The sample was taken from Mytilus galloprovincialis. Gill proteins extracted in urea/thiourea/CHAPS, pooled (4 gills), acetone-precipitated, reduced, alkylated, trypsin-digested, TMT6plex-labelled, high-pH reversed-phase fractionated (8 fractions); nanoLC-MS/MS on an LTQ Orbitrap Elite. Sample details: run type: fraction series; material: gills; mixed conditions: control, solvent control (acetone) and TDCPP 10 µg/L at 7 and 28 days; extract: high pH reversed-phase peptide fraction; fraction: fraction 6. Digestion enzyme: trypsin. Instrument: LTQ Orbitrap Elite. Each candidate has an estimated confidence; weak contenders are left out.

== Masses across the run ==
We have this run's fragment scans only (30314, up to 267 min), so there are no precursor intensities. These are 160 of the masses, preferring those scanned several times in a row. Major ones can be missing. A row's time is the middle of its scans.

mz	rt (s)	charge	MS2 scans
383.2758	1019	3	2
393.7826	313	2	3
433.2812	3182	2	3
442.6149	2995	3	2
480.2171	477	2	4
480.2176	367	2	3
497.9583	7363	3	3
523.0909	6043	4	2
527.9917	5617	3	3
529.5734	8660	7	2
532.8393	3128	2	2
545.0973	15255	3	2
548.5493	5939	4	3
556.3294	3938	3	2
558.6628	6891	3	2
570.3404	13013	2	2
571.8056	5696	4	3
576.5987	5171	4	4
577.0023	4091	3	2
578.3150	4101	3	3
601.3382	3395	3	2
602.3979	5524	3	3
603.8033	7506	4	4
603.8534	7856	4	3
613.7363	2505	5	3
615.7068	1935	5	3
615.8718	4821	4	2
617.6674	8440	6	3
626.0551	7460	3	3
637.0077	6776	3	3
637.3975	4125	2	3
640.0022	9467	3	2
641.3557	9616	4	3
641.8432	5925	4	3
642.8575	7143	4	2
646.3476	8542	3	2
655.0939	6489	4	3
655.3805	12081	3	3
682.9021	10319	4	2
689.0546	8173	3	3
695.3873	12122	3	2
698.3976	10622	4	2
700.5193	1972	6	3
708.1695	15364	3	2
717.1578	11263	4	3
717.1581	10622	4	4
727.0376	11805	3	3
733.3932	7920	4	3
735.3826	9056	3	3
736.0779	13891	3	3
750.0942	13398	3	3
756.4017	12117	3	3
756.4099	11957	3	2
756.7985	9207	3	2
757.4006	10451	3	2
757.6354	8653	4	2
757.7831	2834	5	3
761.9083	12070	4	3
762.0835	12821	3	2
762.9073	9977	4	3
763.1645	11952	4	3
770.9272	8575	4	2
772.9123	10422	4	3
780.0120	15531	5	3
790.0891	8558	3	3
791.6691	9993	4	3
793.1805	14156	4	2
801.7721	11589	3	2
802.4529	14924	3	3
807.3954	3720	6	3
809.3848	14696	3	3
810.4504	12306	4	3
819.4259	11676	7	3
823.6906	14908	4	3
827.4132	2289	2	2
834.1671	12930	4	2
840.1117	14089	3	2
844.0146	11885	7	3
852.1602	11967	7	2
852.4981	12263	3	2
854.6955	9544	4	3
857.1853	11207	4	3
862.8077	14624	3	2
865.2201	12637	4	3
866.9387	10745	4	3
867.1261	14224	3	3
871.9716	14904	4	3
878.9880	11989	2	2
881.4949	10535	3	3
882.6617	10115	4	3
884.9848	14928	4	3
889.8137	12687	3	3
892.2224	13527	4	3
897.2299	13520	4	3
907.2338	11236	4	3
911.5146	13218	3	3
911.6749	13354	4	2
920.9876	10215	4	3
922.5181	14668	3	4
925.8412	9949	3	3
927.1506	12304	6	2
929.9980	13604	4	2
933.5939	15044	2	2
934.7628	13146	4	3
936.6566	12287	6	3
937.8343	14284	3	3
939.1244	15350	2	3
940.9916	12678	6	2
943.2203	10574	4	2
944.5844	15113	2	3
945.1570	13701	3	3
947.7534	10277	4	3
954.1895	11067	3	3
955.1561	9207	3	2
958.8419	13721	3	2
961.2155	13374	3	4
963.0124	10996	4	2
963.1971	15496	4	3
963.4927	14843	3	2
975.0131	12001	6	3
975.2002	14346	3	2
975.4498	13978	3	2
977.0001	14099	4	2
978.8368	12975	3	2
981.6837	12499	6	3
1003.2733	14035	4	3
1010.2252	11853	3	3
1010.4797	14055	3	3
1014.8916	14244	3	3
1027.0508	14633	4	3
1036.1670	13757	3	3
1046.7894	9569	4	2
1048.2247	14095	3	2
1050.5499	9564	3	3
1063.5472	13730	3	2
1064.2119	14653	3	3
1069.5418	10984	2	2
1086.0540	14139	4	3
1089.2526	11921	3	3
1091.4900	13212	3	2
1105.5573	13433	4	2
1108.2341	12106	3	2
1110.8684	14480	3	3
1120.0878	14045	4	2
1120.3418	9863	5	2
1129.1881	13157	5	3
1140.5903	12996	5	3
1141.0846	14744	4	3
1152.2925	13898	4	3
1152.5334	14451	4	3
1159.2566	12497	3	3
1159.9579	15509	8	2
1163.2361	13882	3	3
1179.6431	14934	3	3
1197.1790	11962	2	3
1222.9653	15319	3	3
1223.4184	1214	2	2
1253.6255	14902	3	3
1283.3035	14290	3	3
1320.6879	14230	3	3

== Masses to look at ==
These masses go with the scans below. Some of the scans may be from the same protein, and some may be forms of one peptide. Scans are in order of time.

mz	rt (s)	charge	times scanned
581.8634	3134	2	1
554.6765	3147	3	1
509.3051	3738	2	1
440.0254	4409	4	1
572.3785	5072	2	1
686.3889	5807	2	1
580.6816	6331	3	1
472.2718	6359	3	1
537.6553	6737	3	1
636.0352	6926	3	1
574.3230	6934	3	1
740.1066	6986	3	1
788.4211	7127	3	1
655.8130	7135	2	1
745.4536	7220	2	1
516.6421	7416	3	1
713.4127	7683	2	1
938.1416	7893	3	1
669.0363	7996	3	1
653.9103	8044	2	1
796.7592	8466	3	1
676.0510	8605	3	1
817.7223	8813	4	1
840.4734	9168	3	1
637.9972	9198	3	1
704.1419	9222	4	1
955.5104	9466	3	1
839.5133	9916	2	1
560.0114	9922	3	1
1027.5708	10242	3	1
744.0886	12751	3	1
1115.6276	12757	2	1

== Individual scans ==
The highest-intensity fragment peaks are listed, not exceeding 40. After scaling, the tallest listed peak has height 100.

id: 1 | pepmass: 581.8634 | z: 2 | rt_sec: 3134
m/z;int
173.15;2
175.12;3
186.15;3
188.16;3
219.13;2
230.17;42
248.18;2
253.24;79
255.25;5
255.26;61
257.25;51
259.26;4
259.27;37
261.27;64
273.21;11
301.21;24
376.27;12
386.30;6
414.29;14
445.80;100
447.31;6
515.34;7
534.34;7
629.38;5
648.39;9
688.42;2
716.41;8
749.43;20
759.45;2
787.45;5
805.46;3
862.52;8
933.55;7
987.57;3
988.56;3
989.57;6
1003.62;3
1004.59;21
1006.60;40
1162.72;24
Best hit: (+229.16)-AITNSAK(+229.16), 0.99
What each peak is:
230.17 whole tag
273.21 a1
301.21 b1
376.27 y1
386.30 a2
414.29 b2
447.31 y2
515.34 b3
534.34 y3
629.38 b4
648.39 y4
688.42 a5
716.41 b5
749.43 y5
759.45 a6
787.45 b6
862.52 y6
1162.72 precursor

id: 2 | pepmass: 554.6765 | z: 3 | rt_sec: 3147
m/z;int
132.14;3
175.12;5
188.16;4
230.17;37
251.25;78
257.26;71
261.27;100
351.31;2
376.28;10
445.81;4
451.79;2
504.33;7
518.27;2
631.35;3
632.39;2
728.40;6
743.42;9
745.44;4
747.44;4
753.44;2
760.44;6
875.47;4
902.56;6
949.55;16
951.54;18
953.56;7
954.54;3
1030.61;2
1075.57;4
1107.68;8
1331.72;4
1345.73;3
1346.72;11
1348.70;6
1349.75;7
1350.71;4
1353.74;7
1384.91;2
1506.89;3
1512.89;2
Best hit: (+229.16)-K(+229.16)SLDQQQK(+229.16), 0.90
What each peak is:
230.17 whole tag
376.28 y1
451.79 b4++
504.33 y2
632.39 y3
743.42 y4-NH3
760.44 y4
875.47 y5
902.56 b4
1030.61 b5
1075.57 y7

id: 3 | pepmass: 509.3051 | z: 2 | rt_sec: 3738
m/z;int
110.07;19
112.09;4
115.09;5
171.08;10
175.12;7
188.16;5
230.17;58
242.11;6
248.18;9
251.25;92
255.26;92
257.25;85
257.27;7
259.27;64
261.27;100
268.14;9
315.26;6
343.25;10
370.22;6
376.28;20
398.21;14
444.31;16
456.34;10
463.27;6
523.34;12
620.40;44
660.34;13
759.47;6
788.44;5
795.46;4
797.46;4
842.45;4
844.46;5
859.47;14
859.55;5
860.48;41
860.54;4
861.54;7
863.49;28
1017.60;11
Best hit: (+42.01)-AGARPFK(+229.16), 0.90
What each peak is:
112.09 immonium R-NH3
171.08 b2
230.17 whole tag
242.11 b3
370.22 a4
376.28 y1
398.21 b4
523.34 y2
620.40 y3
759.47 y4-NH3
1017.60 precursor

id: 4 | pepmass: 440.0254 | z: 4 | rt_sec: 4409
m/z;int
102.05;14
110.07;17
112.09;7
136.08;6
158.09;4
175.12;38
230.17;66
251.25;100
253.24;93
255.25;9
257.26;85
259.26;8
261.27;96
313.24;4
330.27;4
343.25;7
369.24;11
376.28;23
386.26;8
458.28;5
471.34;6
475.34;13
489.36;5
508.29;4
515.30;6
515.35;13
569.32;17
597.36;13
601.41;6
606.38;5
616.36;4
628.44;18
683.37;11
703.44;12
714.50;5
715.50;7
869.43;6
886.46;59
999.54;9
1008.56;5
Best hit: (+229.16)-RAENADLLLK(+229.16)R, 0.90
What each peak is:
102.05 immonium E
112.09 immonium R-NH3
158.09 y1-NH3
175.12 y1
230.17 whole tag
515.35 y2-NH3
569.32 b3-NH3
628.44 y3-NH3
683.37 b4-NH3
869.43 b6-NH3
886.46 b6
999.54 b7

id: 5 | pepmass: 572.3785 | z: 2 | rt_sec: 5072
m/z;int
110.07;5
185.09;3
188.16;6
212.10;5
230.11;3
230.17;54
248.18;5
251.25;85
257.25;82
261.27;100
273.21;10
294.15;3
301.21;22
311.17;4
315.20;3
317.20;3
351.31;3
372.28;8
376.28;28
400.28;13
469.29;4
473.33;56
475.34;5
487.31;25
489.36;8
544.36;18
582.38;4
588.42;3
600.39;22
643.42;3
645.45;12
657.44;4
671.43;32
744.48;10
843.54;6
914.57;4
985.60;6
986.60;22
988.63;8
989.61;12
Best hit: (+229.16)-AVSIAPK(+229.16), 0.99
What each peak is:
230.17 whole tag
273.21 a1
301.21 b1
372.28 a2
376.28 y1
400.28 b2
469.29 b3-H2O
473.33 y2
487.31 b3
544.36 y3
582.38 b4-H2O
600.39 b4
671.43 b5
744.48 y5

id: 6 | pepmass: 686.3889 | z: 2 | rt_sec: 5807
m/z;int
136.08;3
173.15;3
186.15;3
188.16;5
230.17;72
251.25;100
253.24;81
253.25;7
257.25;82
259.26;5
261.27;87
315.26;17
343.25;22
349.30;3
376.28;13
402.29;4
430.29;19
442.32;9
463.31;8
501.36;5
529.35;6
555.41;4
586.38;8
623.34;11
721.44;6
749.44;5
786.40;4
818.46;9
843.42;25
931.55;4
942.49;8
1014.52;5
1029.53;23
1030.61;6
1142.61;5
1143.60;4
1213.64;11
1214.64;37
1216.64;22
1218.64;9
Best hit: (+229.16)-LSVGYC(+57.02)SK(+229.16), 0.99
What each peak is:
136.08 immonium Y
230.17 whole tag
315.26 a1
343.25 b1
376.28 y1
402.29 a2
430.29 b2
463.31 y2
501.36 a3
529.35 b3
586.38 b4
623.34 y3
721.44 a5
749.44 b5
786.40 y4
843.42 y5
942.49 y6
1029.53 y7

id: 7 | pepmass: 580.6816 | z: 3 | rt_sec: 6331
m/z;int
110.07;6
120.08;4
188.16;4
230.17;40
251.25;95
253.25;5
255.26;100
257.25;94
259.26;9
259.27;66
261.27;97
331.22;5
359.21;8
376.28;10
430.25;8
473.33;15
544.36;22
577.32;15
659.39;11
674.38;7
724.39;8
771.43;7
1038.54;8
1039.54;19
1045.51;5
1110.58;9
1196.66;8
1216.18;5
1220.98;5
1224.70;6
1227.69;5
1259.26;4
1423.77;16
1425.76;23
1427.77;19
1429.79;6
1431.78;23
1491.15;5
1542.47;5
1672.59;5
Best hit: (+229.16)-EAFFK(+229.16)DAPK(+229.16), 0.90
What each peak is:
120.08 immonium F
230.17 whole tag
331.22 a1
359.21 b1
376.28 y1
430.25 b2
473.33 y2
544.36 y3
577.32 b3
659.39 y4
724.39 b4
1196.66 b6

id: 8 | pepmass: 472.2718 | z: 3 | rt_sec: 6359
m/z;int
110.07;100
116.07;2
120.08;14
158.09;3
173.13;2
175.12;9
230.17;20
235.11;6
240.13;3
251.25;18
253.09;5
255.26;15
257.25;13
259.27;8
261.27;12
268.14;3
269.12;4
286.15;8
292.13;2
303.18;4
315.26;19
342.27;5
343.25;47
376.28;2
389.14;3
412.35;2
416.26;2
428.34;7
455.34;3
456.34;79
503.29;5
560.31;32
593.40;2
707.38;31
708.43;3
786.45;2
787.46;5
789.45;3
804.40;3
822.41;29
Best hit: (+229.16)-ILHDFGSIQR, 0.99
What each peak is:
110.07 immonium H
120.08 immonium F
158.09 y1-NH3
175.12 y1
230.17 whole tag
253.09 HD internal
286.15 y2-NH3
292.13 FGS internal
303.18 y2
315.26 a1
343.25 b1
416.26 y3
428.34 a2
456.34 b2
503.29 y4
560.31 y5
593.40 b3
707.38 y6
708.43 b4
804.40 y7-H2O
822.41 y7

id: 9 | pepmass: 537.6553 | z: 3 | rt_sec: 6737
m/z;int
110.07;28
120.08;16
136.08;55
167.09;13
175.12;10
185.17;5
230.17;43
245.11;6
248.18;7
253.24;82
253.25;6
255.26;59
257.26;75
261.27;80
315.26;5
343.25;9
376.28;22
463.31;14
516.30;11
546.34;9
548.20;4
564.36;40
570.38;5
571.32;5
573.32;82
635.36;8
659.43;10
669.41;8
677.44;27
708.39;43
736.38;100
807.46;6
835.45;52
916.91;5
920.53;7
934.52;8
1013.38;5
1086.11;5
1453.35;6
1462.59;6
Best hit: (+229.16)-ASGAGYVVLTSK(+229.16), 0.99
What each peak is:
136.08 immonium Y
230.17 whole tag
376.28 y1
463.31 y2
516.30 b4
546.34 y3-H2O
564.36 y3
573.32 b5
659.43 y4-H2O
677.44 y4
708.39 a6
736.38 b6
807.46 a7
835.45 b7
934.52 b8

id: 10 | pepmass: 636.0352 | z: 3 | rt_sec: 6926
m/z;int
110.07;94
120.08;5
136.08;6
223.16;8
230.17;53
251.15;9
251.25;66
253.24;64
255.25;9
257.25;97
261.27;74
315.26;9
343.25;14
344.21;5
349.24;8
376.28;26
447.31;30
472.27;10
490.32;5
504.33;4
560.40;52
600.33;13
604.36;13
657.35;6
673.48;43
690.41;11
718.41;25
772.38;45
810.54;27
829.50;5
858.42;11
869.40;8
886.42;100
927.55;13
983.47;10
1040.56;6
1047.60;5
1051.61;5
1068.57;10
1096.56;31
Best hit: (+229.16)-NQQGDNPLHLLAK(+229.16), 0.99
What each peak is:
110.07 immonium H
223.16 LH-CO internal
230.17 whole tag
251.15 LH internal
344.21 b1
376.28 y1
447.31 y2
472.27 b2
560.40 y3
600.33 b3
657.35 b4
673.48 y4
772.38 b5
810.54 y5
858.42 a6
869.40 b6-NH3
886.42 b6
983.47 b7
1068.57 a8
1096.56 b8

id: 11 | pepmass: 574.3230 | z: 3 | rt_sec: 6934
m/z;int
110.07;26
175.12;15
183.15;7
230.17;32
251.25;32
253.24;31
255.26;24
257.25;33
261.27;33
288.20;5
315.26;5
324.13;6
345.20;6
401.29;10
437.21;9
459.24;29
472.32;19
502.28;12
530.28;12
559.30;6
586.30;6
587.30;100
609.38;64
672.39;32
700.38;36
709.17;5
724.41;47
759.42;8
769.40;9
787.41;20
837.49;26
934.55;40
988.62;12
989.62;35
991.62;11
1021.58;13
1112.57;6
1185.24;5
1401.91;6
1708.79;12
Best hit: (+229.16)-DNAGLSPLDHALIR, 0.99
What each peak is:
110.07 immonium H
175.12 y1
230.17 whole tag
288.20 y2
324.13 DHA internal
345.20 b1
401.29 y3
437.21 LDHA internal
459.24 b2
472.32 y4
502.28 a3
530.28 b3
559.30 a4
587.30 b4
609.38 y5
672.39 a5
700.38 b5
724.41 y6
759.42 a6
769.40 b6-H2O
787.41 b6
837.49 y7
934.55 y8
1021.58 y9
1112.57 b9

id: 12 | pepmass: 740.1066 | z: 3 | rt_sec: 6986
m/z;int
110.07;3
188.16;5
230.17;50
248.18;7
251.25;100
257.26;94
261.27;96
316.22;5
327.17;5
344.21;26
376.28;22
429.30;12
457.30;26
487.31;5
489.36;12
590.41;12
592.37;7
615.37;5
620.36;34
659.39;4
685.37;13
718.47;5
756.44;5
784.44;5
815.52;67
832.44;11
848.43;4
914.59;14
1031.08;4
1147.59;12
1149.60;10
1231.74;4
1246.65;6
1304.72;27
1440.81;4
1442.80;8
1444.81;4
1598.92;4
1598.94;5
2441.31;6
Best hit: (+229.16)-NLYPDK(+229.16)DVPQTLK(+229.16), 0.99
What each peak is:
230.17 whole tag
316.22 a1
327.17 PQT internal
344.21 b1
376.28 y1
429.30 a2
457.30 b2
489.36 y2
590.41 y3
592.37 a3
620.36 b3
685.37 PDK(+229.16)D internal
718.47 y4
784.44 PDK(+229.16)DV internal
815.52 y5
832.44 b5
914.59 y6
1304.72 b7
1598.94 y10

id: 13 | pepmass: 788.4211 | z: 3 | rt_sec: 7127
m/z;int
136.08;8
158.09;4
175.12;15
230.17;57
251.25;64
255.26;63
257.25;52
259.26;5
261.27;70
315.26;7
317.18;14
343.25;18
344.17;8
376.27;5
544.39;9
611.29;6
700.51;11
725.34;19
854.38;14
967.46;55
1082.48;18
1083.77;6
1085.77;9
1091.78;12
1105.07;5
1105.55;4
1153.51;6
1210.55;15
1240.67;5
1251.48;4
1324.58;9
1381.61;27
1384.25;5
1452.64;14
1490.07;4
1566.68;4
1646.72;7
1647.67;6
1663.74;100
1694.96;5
Best hit: (+229.16)-LK(+229.16)PNAGNGADLENYSWR, 0.99
What each peak is:
136.08 immonium Y
158.09 y1-NH3
175.12 y1
230.17 whole tag
315.26 a1
343.25 b1
344.17 y2-NH3
611.29 y4
700.51 b2
725.34 y5
854.38 y6
967.46 y7
1082.48 y8
1210.55 y10
1381.61 y12
1452.64 y13
1566.68 y14
1646.72 y15-NH3
1663.74 y15

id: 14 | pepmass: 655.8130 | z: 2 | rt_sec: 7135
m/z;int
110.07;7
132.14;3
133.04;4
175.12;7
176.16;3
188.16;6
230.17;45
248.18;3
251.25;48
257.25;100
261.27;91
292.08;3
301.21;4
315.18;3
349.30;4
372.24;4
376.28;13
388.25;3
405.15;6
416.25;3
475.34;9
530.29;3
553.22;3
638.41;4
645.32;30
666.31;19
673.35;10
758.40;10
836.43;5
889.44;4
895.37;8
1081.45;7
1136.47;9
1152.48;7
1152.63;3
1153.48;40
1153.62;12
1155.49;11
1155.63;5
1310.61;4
Best hit: (+229.16)-WNDIMC(+57.02)SR, 0.99
What each peak is:
133.04 immonium C(cam)
175.12 y1
230.17 whole tag
388.25 a1
405.15 y3-NH3
416.25 b1
530.29 b2
553.22 y4
645.32 b3
666.31 y5
758.40 b4
889.44 b5
895.37 y7
1310.61 precursor

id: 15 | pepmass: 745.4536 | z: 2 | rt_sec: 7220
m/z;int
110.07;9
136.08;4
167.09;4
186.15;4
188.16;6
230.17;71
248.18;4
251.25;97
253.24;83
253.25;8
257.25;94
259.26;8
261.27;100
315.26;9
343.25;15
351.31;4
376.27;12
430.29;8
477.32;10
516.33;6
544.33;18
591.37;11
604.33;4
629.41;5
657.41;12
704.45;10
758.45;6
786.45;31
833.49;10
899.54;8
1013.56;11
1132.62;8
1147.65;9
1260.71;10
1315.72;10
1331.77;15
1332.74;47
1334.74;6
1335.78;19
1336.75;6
Best hit: (+229.16)-LSNLELNTK(+229.16), 0.99
What each peak is:
230.17 whole tag
315.26 a1
343.25 b1
376.27 y1
430.29 b2
477.32 y2
516.33 a3
544.33 b3
591.37 y3
657.41 b4
704.45 y4
786.45 b5
833.49 y5
899.54 b6
1147.65 y8

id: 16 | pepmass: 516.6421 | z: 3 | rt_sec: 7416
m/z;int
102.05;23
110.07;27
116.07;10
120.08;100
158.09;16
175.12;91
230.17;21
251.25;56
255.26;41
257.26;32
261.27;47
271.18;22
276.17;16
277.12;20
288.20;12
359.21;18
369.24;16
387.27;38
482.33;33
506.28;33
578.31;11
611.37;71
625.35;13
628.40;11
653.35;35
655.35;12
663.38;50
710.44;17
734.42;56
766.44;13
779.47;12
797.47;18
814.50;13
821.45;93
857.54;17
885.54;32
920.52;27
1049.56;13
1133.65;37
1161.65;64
Best hit: (+229.16)-RIEVSAFEVIR, 0.99
What each peak is:
102.05 immonium E
120.08 immonium F
158.09 y1-NH3
175.12 y1
230.17 whole tag
271.18 y2-NH3
277.12 FE internal
288.20 y2
387.27 y3
482.33 b2-NH3
611.37 b3-NH3
628.40 b3
663.38 y5
710.44 b4-NH3
734.42 y6
797.47 b5-NH3
814.50 b5
821.45 y7
857.54 a6
885.54 b6
920.52 y8
1049.56 y9
1133.65 a8
1161.65 b8

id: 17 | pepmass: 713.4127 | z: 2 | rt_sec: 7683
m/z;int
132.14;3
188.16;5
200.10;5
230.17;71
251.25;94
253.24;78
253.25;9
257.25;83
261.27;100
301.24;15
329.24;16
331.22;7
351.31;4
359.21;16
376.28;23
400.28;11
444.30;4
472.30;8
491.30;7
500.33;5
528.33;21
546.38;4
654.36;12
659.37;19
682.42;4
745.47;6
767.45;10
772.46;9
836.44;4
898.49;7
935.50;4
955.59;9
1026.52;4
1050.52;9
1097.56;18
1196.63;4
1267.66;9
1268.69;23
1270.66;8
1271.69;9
Best hit: (+229.16)-VAQMLYDK(+229.16), 0.99
What each peak is:
230.17 whole tag
301.24 a1
329.24 b1
376.28 y1
400.28 b2
491.30 y2
500.33 a3
528.33 b3
654.36 y3
659.37 b4
767.45 y4
772.46 b5
898.49 y5

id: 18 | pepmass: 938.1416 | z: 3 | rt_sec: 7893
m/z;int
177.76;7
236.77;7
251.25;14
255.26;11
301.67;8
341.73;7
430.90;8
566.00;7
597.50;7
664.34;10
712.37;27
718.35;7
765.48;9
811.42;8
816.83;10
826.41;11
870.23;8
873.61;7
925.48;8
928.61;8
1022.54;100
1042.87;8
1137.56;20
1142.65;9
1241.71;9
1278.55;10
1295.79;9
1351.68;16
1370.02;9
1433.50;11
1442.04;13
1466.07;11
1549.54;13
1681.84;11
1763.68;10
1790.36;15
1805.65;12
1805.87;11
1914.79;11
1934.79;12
Best hit: (+229.16)-SRLPVC(+57.02)EVC(+57.02)MTIDPVNPQQPSR, 0.90
What each peak is:
664.34 PVNPQQ internal
712.37 y6
765.48 b5-NH3
826.41 y7
925.48 y8
1022.54 y9
1137.56 y10
1351.68 y12

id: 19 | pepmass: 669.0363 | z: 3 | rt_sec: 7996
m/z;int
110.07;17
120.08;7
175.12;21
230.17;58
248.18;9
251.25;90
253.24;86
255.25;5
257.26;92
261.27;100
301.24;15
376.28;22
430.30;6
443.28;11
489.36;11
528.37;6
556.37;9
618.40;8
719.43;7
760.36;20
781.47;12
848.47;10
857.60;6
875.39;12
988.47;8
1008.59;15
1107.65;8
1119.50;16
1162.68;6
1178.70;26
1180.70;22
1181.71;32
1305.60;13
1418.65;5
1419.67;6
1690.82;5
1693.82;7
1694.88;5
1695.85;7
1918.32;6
Best hit: (+229.16)-K(+229.16)IWMLDNENLDR, 0.90
What each peak is:
175.12 y1
230.17 whole tag
760.36 y6
875.39 y7
988.47 y8
1119.50 y9
1305.60 y10
1418.65 y11

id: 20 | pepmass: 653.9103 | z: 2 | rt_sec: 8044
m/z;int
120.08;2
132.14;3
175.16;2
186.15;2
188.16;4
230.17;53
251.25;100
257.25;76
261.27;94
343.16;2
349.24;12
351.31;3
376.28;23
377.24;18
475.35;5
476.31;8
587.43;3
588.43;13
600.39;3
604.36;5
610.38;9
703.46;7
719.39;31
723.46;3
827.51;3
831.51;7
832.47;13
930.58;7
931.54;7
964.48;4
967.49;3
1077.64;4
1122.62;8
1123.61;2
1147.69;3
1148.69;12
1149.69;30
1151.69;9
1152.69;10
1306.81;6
Best hit: (+229.16)-FVQDLVK(+229.16), 0.99
What each peak is:
120.08 immonium F
230.17 whole tag
343.16 VQD internal
349.24 a1
376.28 y1
377.24 b1
475.35 y2
476.31 b2
588.43 y3
604.36 b3
703.46 y4
719.39 b4
831.51 y5
832.47 b5
930.58 y6
1306.81 precursor

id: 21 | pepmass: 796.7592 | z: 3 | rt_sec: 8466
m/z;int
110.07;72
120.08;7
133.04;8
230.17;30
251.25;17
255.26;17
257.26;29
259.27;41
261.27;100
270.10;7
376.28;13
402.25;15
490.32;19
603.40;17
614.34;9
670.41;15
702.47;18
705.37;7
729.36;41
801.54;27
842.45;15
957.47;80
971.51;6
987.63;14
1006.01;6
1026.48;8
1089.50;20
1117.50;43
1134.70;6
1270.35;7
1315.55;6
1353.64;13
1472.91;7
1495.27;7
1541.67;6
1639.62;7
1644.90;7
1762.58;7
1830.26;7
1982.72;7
Best hit: (+229.16)-TAPDDIDC(+57.02)HFSVVVINK(+229.16), 0.99
What each peak is:
110.07 immonium H
120.08 immonium F
133.04 immonium C(cam)
230.17 whole tag
376.28 y1
402.25 b2
490.32 y2
603.40 y3
614.34 b4
702.47 y4
729.36 b5
801.54 y5
842.45 b6
957.47 b7
987.63 y7
1089.50 a8
1117.50 b8

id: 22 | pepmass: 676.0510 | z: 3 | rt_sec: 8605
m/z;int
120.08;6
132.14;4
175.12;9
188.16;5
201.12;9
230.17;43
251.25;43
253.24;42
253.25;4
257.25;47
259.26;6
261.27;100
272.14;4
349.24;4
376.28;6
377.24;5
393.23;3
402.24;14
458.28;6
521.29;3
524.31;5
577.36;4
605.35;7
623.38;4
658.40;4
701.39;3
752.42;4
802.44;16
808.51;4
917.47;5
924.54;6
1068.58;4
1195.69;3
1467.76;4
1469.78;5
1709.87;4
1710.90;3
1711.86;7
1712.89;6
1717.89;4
Best hit: (+229.16)-FFVEK(+229.16)DTALDLNR, 0.99
What each peak is:
120.08 immonium F
175.12 y1
230.17 whole tag
272.14 y2-NH3
349.24 a1
377.24 b1
402.24 y3
524.31 b2
623.38 b3
701.39 y6
752.42 b4
802.44 y7
917.47 y8

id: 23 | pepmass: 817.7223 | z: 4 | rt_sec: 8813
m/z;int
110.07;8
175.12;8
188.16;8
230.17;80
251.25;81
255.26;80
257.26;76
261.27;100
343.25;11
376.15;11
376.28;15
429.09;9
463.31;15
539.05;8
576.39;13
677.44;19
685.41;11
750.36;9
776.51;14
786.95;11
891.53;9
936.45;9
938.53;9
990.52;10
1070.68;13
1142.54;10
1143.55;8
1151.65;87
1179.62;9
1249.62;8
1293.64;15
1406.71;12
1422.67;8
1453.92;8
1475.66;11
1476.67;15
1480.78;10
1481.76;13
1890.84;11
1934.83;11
Best hit: (+229.16)-K(+229.16)VGEVVMDDSQK(+229.16)IPYDVTLSK(+229.16), 0.90
What each peak is:
230.17 whole tag
376.15 PYD internal
376.28 y1
463.31 y2
576.39 y3
677.44 y4
776.51 y5
891.53 y6
1070.68 b6
1151.65 y8

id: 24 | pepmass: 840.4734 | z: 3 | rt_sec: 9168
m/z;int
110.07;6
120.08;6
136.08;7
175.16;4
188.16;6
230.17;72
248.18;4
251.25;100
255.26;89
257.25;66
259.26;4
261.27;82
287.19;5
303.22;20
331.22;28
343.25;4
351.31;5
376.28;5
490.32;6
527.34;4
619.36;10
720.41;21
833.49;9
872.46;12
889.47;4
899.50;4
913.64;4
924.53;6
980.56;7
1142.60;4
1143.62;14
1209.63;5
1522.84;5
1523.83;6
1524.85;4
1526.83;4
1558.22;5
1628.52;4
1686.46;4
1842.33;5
Best hit: (+229.16)-TPVTEDK(+229.16)FYFLTENK(+229.16), 0.99
What each peak is:
120.08 immonium F
136.08 immonium Y
230.17 whole tag
303.22 a1
331.22 b1
376.28 y1
490.32 y2
527.34 b3
619.36 y3
720.41 y4
833.49 y5
872.46 b6
899.50 PVTEDK(+229.16) internal
980.56 y6
1143.62 y7

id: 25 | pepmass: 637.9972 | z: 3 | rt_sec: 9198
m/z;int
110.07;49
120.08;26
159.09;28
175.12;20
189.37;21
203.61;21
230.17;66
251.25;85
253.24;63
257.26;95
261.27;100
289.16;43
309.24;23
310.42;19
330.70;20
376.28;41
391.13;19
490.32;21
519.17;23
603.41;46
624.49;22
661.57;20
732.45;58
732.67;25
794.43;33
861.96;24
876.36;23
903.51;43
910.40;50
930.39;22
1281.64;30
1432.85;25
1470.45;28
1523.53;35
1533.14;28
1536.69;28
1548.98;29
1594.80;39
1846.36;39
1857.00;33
Best hit: (+229.16)-FLLENGVSSNFADNR, 0.95
What each peak is:
120.08 immonium F
175.12 y1
230.17 whole tag
289.16 y2
490.32 b2
603.41 b3
732.45 b4
903.51 b6
910.40 y8

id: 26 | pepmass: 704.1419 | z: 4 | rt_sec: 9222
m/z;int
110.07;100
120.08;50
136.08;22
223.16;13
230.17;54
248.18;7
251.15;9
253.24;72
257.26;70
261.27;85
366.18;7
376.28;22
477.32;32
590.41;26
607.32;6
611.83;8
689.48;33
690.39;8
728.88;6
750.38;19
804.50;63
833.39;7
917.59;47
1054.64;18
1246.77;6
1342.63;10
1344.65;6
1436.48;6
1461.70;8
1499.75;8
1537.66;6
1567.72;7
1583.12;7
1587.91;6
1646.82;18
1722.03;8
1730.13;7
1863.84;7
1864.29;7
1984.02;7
Best hit: (+229.16)-ENK(+229.16)DGYGYNFLHIDVLTK(+229.16), 0.99
What each peak is:
110.07 immonium H
120.08 immonium F
136.08 immonium Y
223.16 LH-CO internal
230.17 whole tag
251.15 LH internal
366.18 HID internal
376.28 y1
477.32 y2
590.41 y3
611.83 b7++
689.48 y4
750.38 b9++
804.50 y5
917.59 y6
1054.64 y7
1499.75 b9
1646.82 b10
1984.02 y15

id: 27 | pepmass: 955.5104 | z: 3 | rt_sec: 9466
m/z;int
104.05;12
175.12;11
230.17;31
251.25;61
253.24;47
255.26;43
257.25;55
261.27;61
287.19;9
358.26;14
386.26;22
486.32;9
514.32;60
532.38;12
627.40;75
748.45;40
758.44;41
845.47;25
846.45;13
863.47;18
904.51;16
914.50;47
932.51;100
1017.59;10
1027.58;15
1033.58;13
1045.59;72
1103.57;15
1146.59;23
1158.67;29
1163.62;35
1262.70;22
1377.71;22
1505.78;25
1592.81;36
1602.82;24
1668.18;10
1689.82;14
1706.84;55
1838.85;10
Best hit: (+229.16)-GVQIM(+15.99)SSLLNSGADVNAVDSEK(+229.16)R, 0.90
What each peak is:
104.05 immonium M
175.12 y1
230.17 whole tag
287.19 b1
358.26 a2
386.26 b2
486.32 a3
514.32 b3
532.38 y2
627.40 b4
748.45 y4
845.47 y5-H2O
846.45 y5-NH3
863.47 y5
1033.58 y7

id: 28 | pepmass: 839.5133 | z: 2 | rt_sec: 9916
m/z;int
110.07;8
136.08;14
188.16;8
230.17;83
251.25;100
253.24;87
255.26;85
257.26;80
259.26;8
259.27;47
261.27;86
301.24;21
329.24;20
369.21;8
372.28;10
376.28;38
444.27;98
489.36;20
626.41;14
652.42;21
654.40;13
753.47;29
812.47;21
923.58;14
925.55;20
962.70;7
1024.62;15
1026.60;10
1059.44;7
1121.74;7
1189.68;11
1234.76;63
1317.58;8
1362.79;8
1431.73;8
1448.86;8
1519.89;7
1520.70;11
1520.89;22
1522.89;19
Best hit: (+229.16)-VDPLTGITYIK(+229.16), 0.99
What each peak is:
136.08 immonium Y
230.17 whole tag
301.24 a1
329.24 b1
369.21 PLTG internal
376.28 y1
444.27 b2
489.36 y2
626.41 a4
652.42 y3
654.40 b4
753.47 y4
812.47 b6
923.58 y6
925.55 b7
1024.62 y7
1026.60 b8
1189.68 b9
1234.76 y9

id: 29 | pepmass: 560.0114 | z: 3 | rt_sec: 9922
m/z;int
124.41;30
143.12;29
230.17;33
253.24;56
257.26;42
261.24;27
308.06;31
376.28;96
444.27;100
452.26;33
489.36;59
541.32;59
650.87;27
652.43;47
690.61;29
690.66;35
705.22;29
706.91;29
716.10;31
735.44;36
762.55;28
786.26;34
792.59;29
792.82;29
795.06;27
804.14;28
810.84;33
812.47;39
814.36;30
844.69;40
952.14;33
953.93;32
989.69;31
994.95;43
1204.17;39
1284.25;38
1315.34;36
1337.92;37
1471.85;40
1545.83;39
The same neutral mass as scan 28, in a different charge state and at about the same time. Recurring here: that scan's b2, b6, y1, y2 and y3.
Best hit: (+229.16)-VDPLTGITYIK(+229.16), 0.99
What each peak is:
230.17 whole tag
376.28 y1
444.27 b2
489.36 y2
541.32 b3
652.43 y3
812.47 b6

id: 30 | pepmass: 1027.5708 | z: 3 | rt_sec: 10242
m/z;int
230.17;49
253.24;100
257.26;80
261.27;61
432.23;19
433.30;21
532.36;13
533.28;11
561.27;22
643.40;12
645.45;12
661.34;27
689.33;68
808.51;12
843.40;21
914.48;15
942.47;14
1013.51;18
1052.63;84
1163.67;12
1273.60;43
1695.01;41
Best hit: (+229.16)-SDEQPGVAMELPTSK(+229.16)PFYLVGK(+229.16), 0.99
What each peak is:
230.17 whole tag
432.23 b2
433.30 y2
532.36 y3
533.28 a3
561.27 b3
643.40 PTSK(+229.16) internal
645.45 y4
661.34 a4
689.33 b4
808.51 y5
843.40 b6
914.48 a7
942.47 b7
1013.51 b8
1052.63 y7
1273.60 b10
1695.01 y11

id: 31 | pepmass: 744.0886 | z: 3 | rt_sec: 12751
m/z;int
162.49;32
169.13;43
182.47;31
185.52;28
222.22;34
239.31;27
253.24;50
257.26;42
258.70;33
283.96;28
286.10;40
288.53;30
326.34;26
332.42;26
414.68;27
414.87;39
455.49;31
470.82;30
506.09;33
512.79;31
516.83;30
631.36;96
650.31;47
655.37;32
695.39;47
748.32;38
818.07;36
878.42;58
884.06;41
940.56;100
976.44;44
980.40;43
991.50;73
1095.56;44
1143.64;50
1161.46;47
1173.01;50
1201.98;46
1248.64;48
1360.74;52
Best hit: (+229.16)-VQSSLPVISVILDTSTADR, 0.90
What each peak is:
631.36 b4
650.31 y6
695.39 y13++
748.32 y7-NH3
878.42 y8
940.56 b7
991.50 y9

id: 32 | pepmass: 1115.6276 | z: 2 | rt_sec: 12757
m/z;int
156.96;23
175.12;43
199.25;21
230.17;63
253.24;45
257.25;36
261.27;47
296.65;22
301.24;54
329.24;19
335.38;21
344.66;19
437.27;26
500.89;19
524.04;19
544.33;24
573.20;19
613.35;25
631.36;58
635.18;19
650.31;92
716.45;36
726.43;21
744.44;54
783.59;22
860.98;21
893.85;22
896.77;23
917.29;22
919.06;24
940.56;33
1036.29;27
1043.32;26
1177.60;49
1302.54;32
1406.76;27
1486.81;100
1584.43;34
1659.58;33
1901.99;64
The same neutral mass as scan 31, at another charge and at about the same time. The peaks in common include that scan's b4, b7 and y6.
Best hit: (+229.16)-VQSSLPVISVILDTSTADR, 0.90
What each peak is:
175.12 y1
230.17 whole tag
301.24 a1
329.24 b1
544.33 b3
613.35 b4-H2O
631.36 b4
650.31 y6
716.45 a5
726.43 b5-H2O
744.44 b5
940.56 b7
1177.60 y11
1486.81 y14
1901.99 y18

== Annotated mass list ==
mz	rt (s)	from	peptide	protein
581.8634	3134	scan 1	(+229.16)-AITNSAK(+229.16)	Fibrillin 1 (A0A8B6BVV5)
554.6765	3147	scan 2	(+229.16)-K(+229.16)SLDQQQK(+229.16)	Septin 7 (A0A8B6EAT0)
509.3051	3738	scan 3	(+42.01)-AGARPFK(+229.16)	Uncharacterized protein (A0A3L5TRI1)
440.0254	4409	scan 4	(+229.16)-RAENADLLLK(+229.16)R	Poly [ADP-ribose] polymerase (A0A8B6CYA7)
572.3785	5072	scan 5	(+229.16)-AVSIAPK(+229.16)	Solute carrier family 3 (Neutral and basic amino acid transporter), member 1 (A0A8B6HIA3)
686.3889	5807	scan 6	(+229.16)-LSVGYC(+57.02)SK(+229.16)	Poly [ADP-ribose] polymerase (A0A8B6CYA7)
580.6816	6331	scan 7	(+229.16)-EAFFK(+229.16)DAPK(+229.16)	Septin 7 (A0A8B6EAT0)
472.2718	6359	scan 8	(+229.16)-ILHDFGSIQR	Fibrillin 1 (A0A8B6BVV5)
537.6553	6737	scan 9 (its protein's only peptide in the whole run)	(+229.16)-ASGAGYVVLTSK(+229.16)	alpha-L-fucosidase (A0A8B6FU21) (rests on one peptide)
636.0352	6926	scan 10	(+229.16)-NQQGDNPLHLLAK(+229.16)	Poly [ADP-ribose] polymerase (A0A8B6CYA7)
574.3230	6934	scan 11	(+229.16)-DNAGLSPLDHALIR	Poly [ADP-ribose] polymerase (A0A8B6CYA7)
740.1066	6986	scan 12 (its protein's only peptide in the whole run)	(+229.16)-NLYPDK(+229.16)DVPQTLK(+229.16)	Eukaryotic translation initiation factor 3 subunit E (A0A8B6E095) (rests on one peptide)
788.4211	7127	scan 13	(+229.16)-LK(+229.16)PNAGNGADLENYSWR	Nuclear migration protein nudC (A0A8B6GXZ3)
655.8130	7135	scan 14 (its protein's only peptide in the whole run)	(+229.16)-WNDIMC(+57.02)SR	C-type lectin domain family 10 member A (A0A8B6F8K4) (rests on one peptide)
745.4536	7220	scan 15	(+229.16)-LSNLELNTK(+229.16)	Poly [ADP-ribose] polymerase (A0A8B6CYA7)
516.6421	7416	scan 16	(+229.16)-RIEVSAFEVIR	Isocitrate dehydrogenase [NAD] subunit, mitochondrial (A0A8B6CIE6)
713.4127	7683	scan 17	(+229.16)-VAQMLYDK(+229.16)	Poly [ADP-ribose] polymerase (A0A8B6CYA7)
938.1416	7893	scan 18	(+229.16)-SRLPVC(+57.02)EVC(+57.02)MTIDPVNPQQPSR	Fibrillin 1 (A0A8B6BVV5)
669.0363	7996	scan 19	(+229.16)-K(+229.16)IWMLDNENLDR	Solute carrier family 3 (Neutral and basic amino acid transporter), member 1 (A0A8B6HIA3)
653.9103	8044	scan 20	(+229.16)-FVQDLVK(+229.16)	Poly [ADP-ribose] polymerase (A0A8B6CYA7)
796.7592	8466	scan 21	(+229.16)-TAPDDIDC(+57.02)HFSVVVINK(+229.16)	Uncharacterized protein (A0A8B6ERS9)
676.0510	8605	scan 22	(+229.16)-FFVEK(+229.16)DTALDLNR	Poly [ADP-ribose] polymerase (A0A8B6CYA7)
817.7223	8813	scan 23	(+229.16)-K(+229.16)VGEVVMDDSQK(+229.16)IPYDVTLSK(+229.16)	Poly [ADP-ribose] polymerase (A0A8B6CYA7)
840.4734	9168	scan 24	(+229.16)-TPVTEDK(+229.16)FYFLTENK(+229.16)	Electron transfer flavoprotein-ubiquinone oxidoreductase (A0A8B6ECM9)
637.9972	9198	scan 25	(+229.16)-FLLENGVSSNFADNR	Poly [ADP-ribose] polymerase (A0A8B6CYA7)
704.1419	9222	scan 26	(+229.16)-ENK(+229.16)DGYGYNFLHIDVLTK(+229.16)	Poly [ADP-ribose] polymerase (A0A8B6CYA7)
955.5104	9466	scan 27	(+229.16)-GVQIM(+15.99)SSLLNSGADVNAVDSEK(+229.16)R	Poly [ADP-ribose] polymerase (A0A8B6CYA7)
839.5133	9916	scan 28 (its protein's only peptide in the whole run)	(+229.16)-VDPLTGITYIK(+229.16)	Adenylate/nucleoside-diphosphate kinase (A0A8B6EXD2) (rests on one peptide)
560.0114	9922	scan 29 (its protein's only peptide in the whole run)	(+229.16)-VDPLTGITYIK(+229.16)	Adenylate/nucleoside-diphosphate kinase (A0A8B6EXD2) (rests on one peptide)
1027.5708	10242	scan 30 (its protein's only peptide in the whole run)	(+229.16)-SDEQPGVAMELPTSK(+229.16)PFYLVGK(+229.16)	Apextrin C-terminal domain-containing protein (A0A8B6EPI1) (rests on one peptide)
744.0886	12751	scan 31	(+229.16)-VQSSLPVISVILDTSTADR	Fibrillin 1 (A0A8B6BVV5)
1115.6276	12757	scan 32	(+229.16)-VQSSLPVISVILDTSTADR	Fibrillin 1 (A0A8B6BVV5)

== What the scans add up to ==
- Scans 1, 8, 18, 31 and 32: 4 peptides of Fibrillin 1 (MGAL_10B012174, A0A8B6BVV5). These scans cover residues 326-347, 506-524, 548-554 and 683-692 of its 752 residues.
- Scans 2 and 7: 2 peptides of Septin 7 (MGAL_10B012631, A0A8B6EAT0). These scans cover residues 116-124 and 532-539 of its 587 residues.
- Scans 4, 6, 10, 11, 15, 17, 20, 22, 23, 25, 26 and 27: 12 peptides of Poly [ADP-ribose] polymerase (MGAL_10B032600, A0A8B6CYA7). These scans cover residues 14-31, 132-142, 389-396, 462-474, 757-779, 1048-1055, 1085-1097, 1119-1127, 1189-1203, 1401-1414, 1490-1510 and 1622-1628 of its 1988 residues.
- Scans 5 and 19: 2 peptides of Solute carrier family 3 (Neutral and basic amino acid transporter), member 1 (MGAL_10B091771, A0A8B6HIA3). These scans cover residues 438-449 and 645-651 of its 659 residues.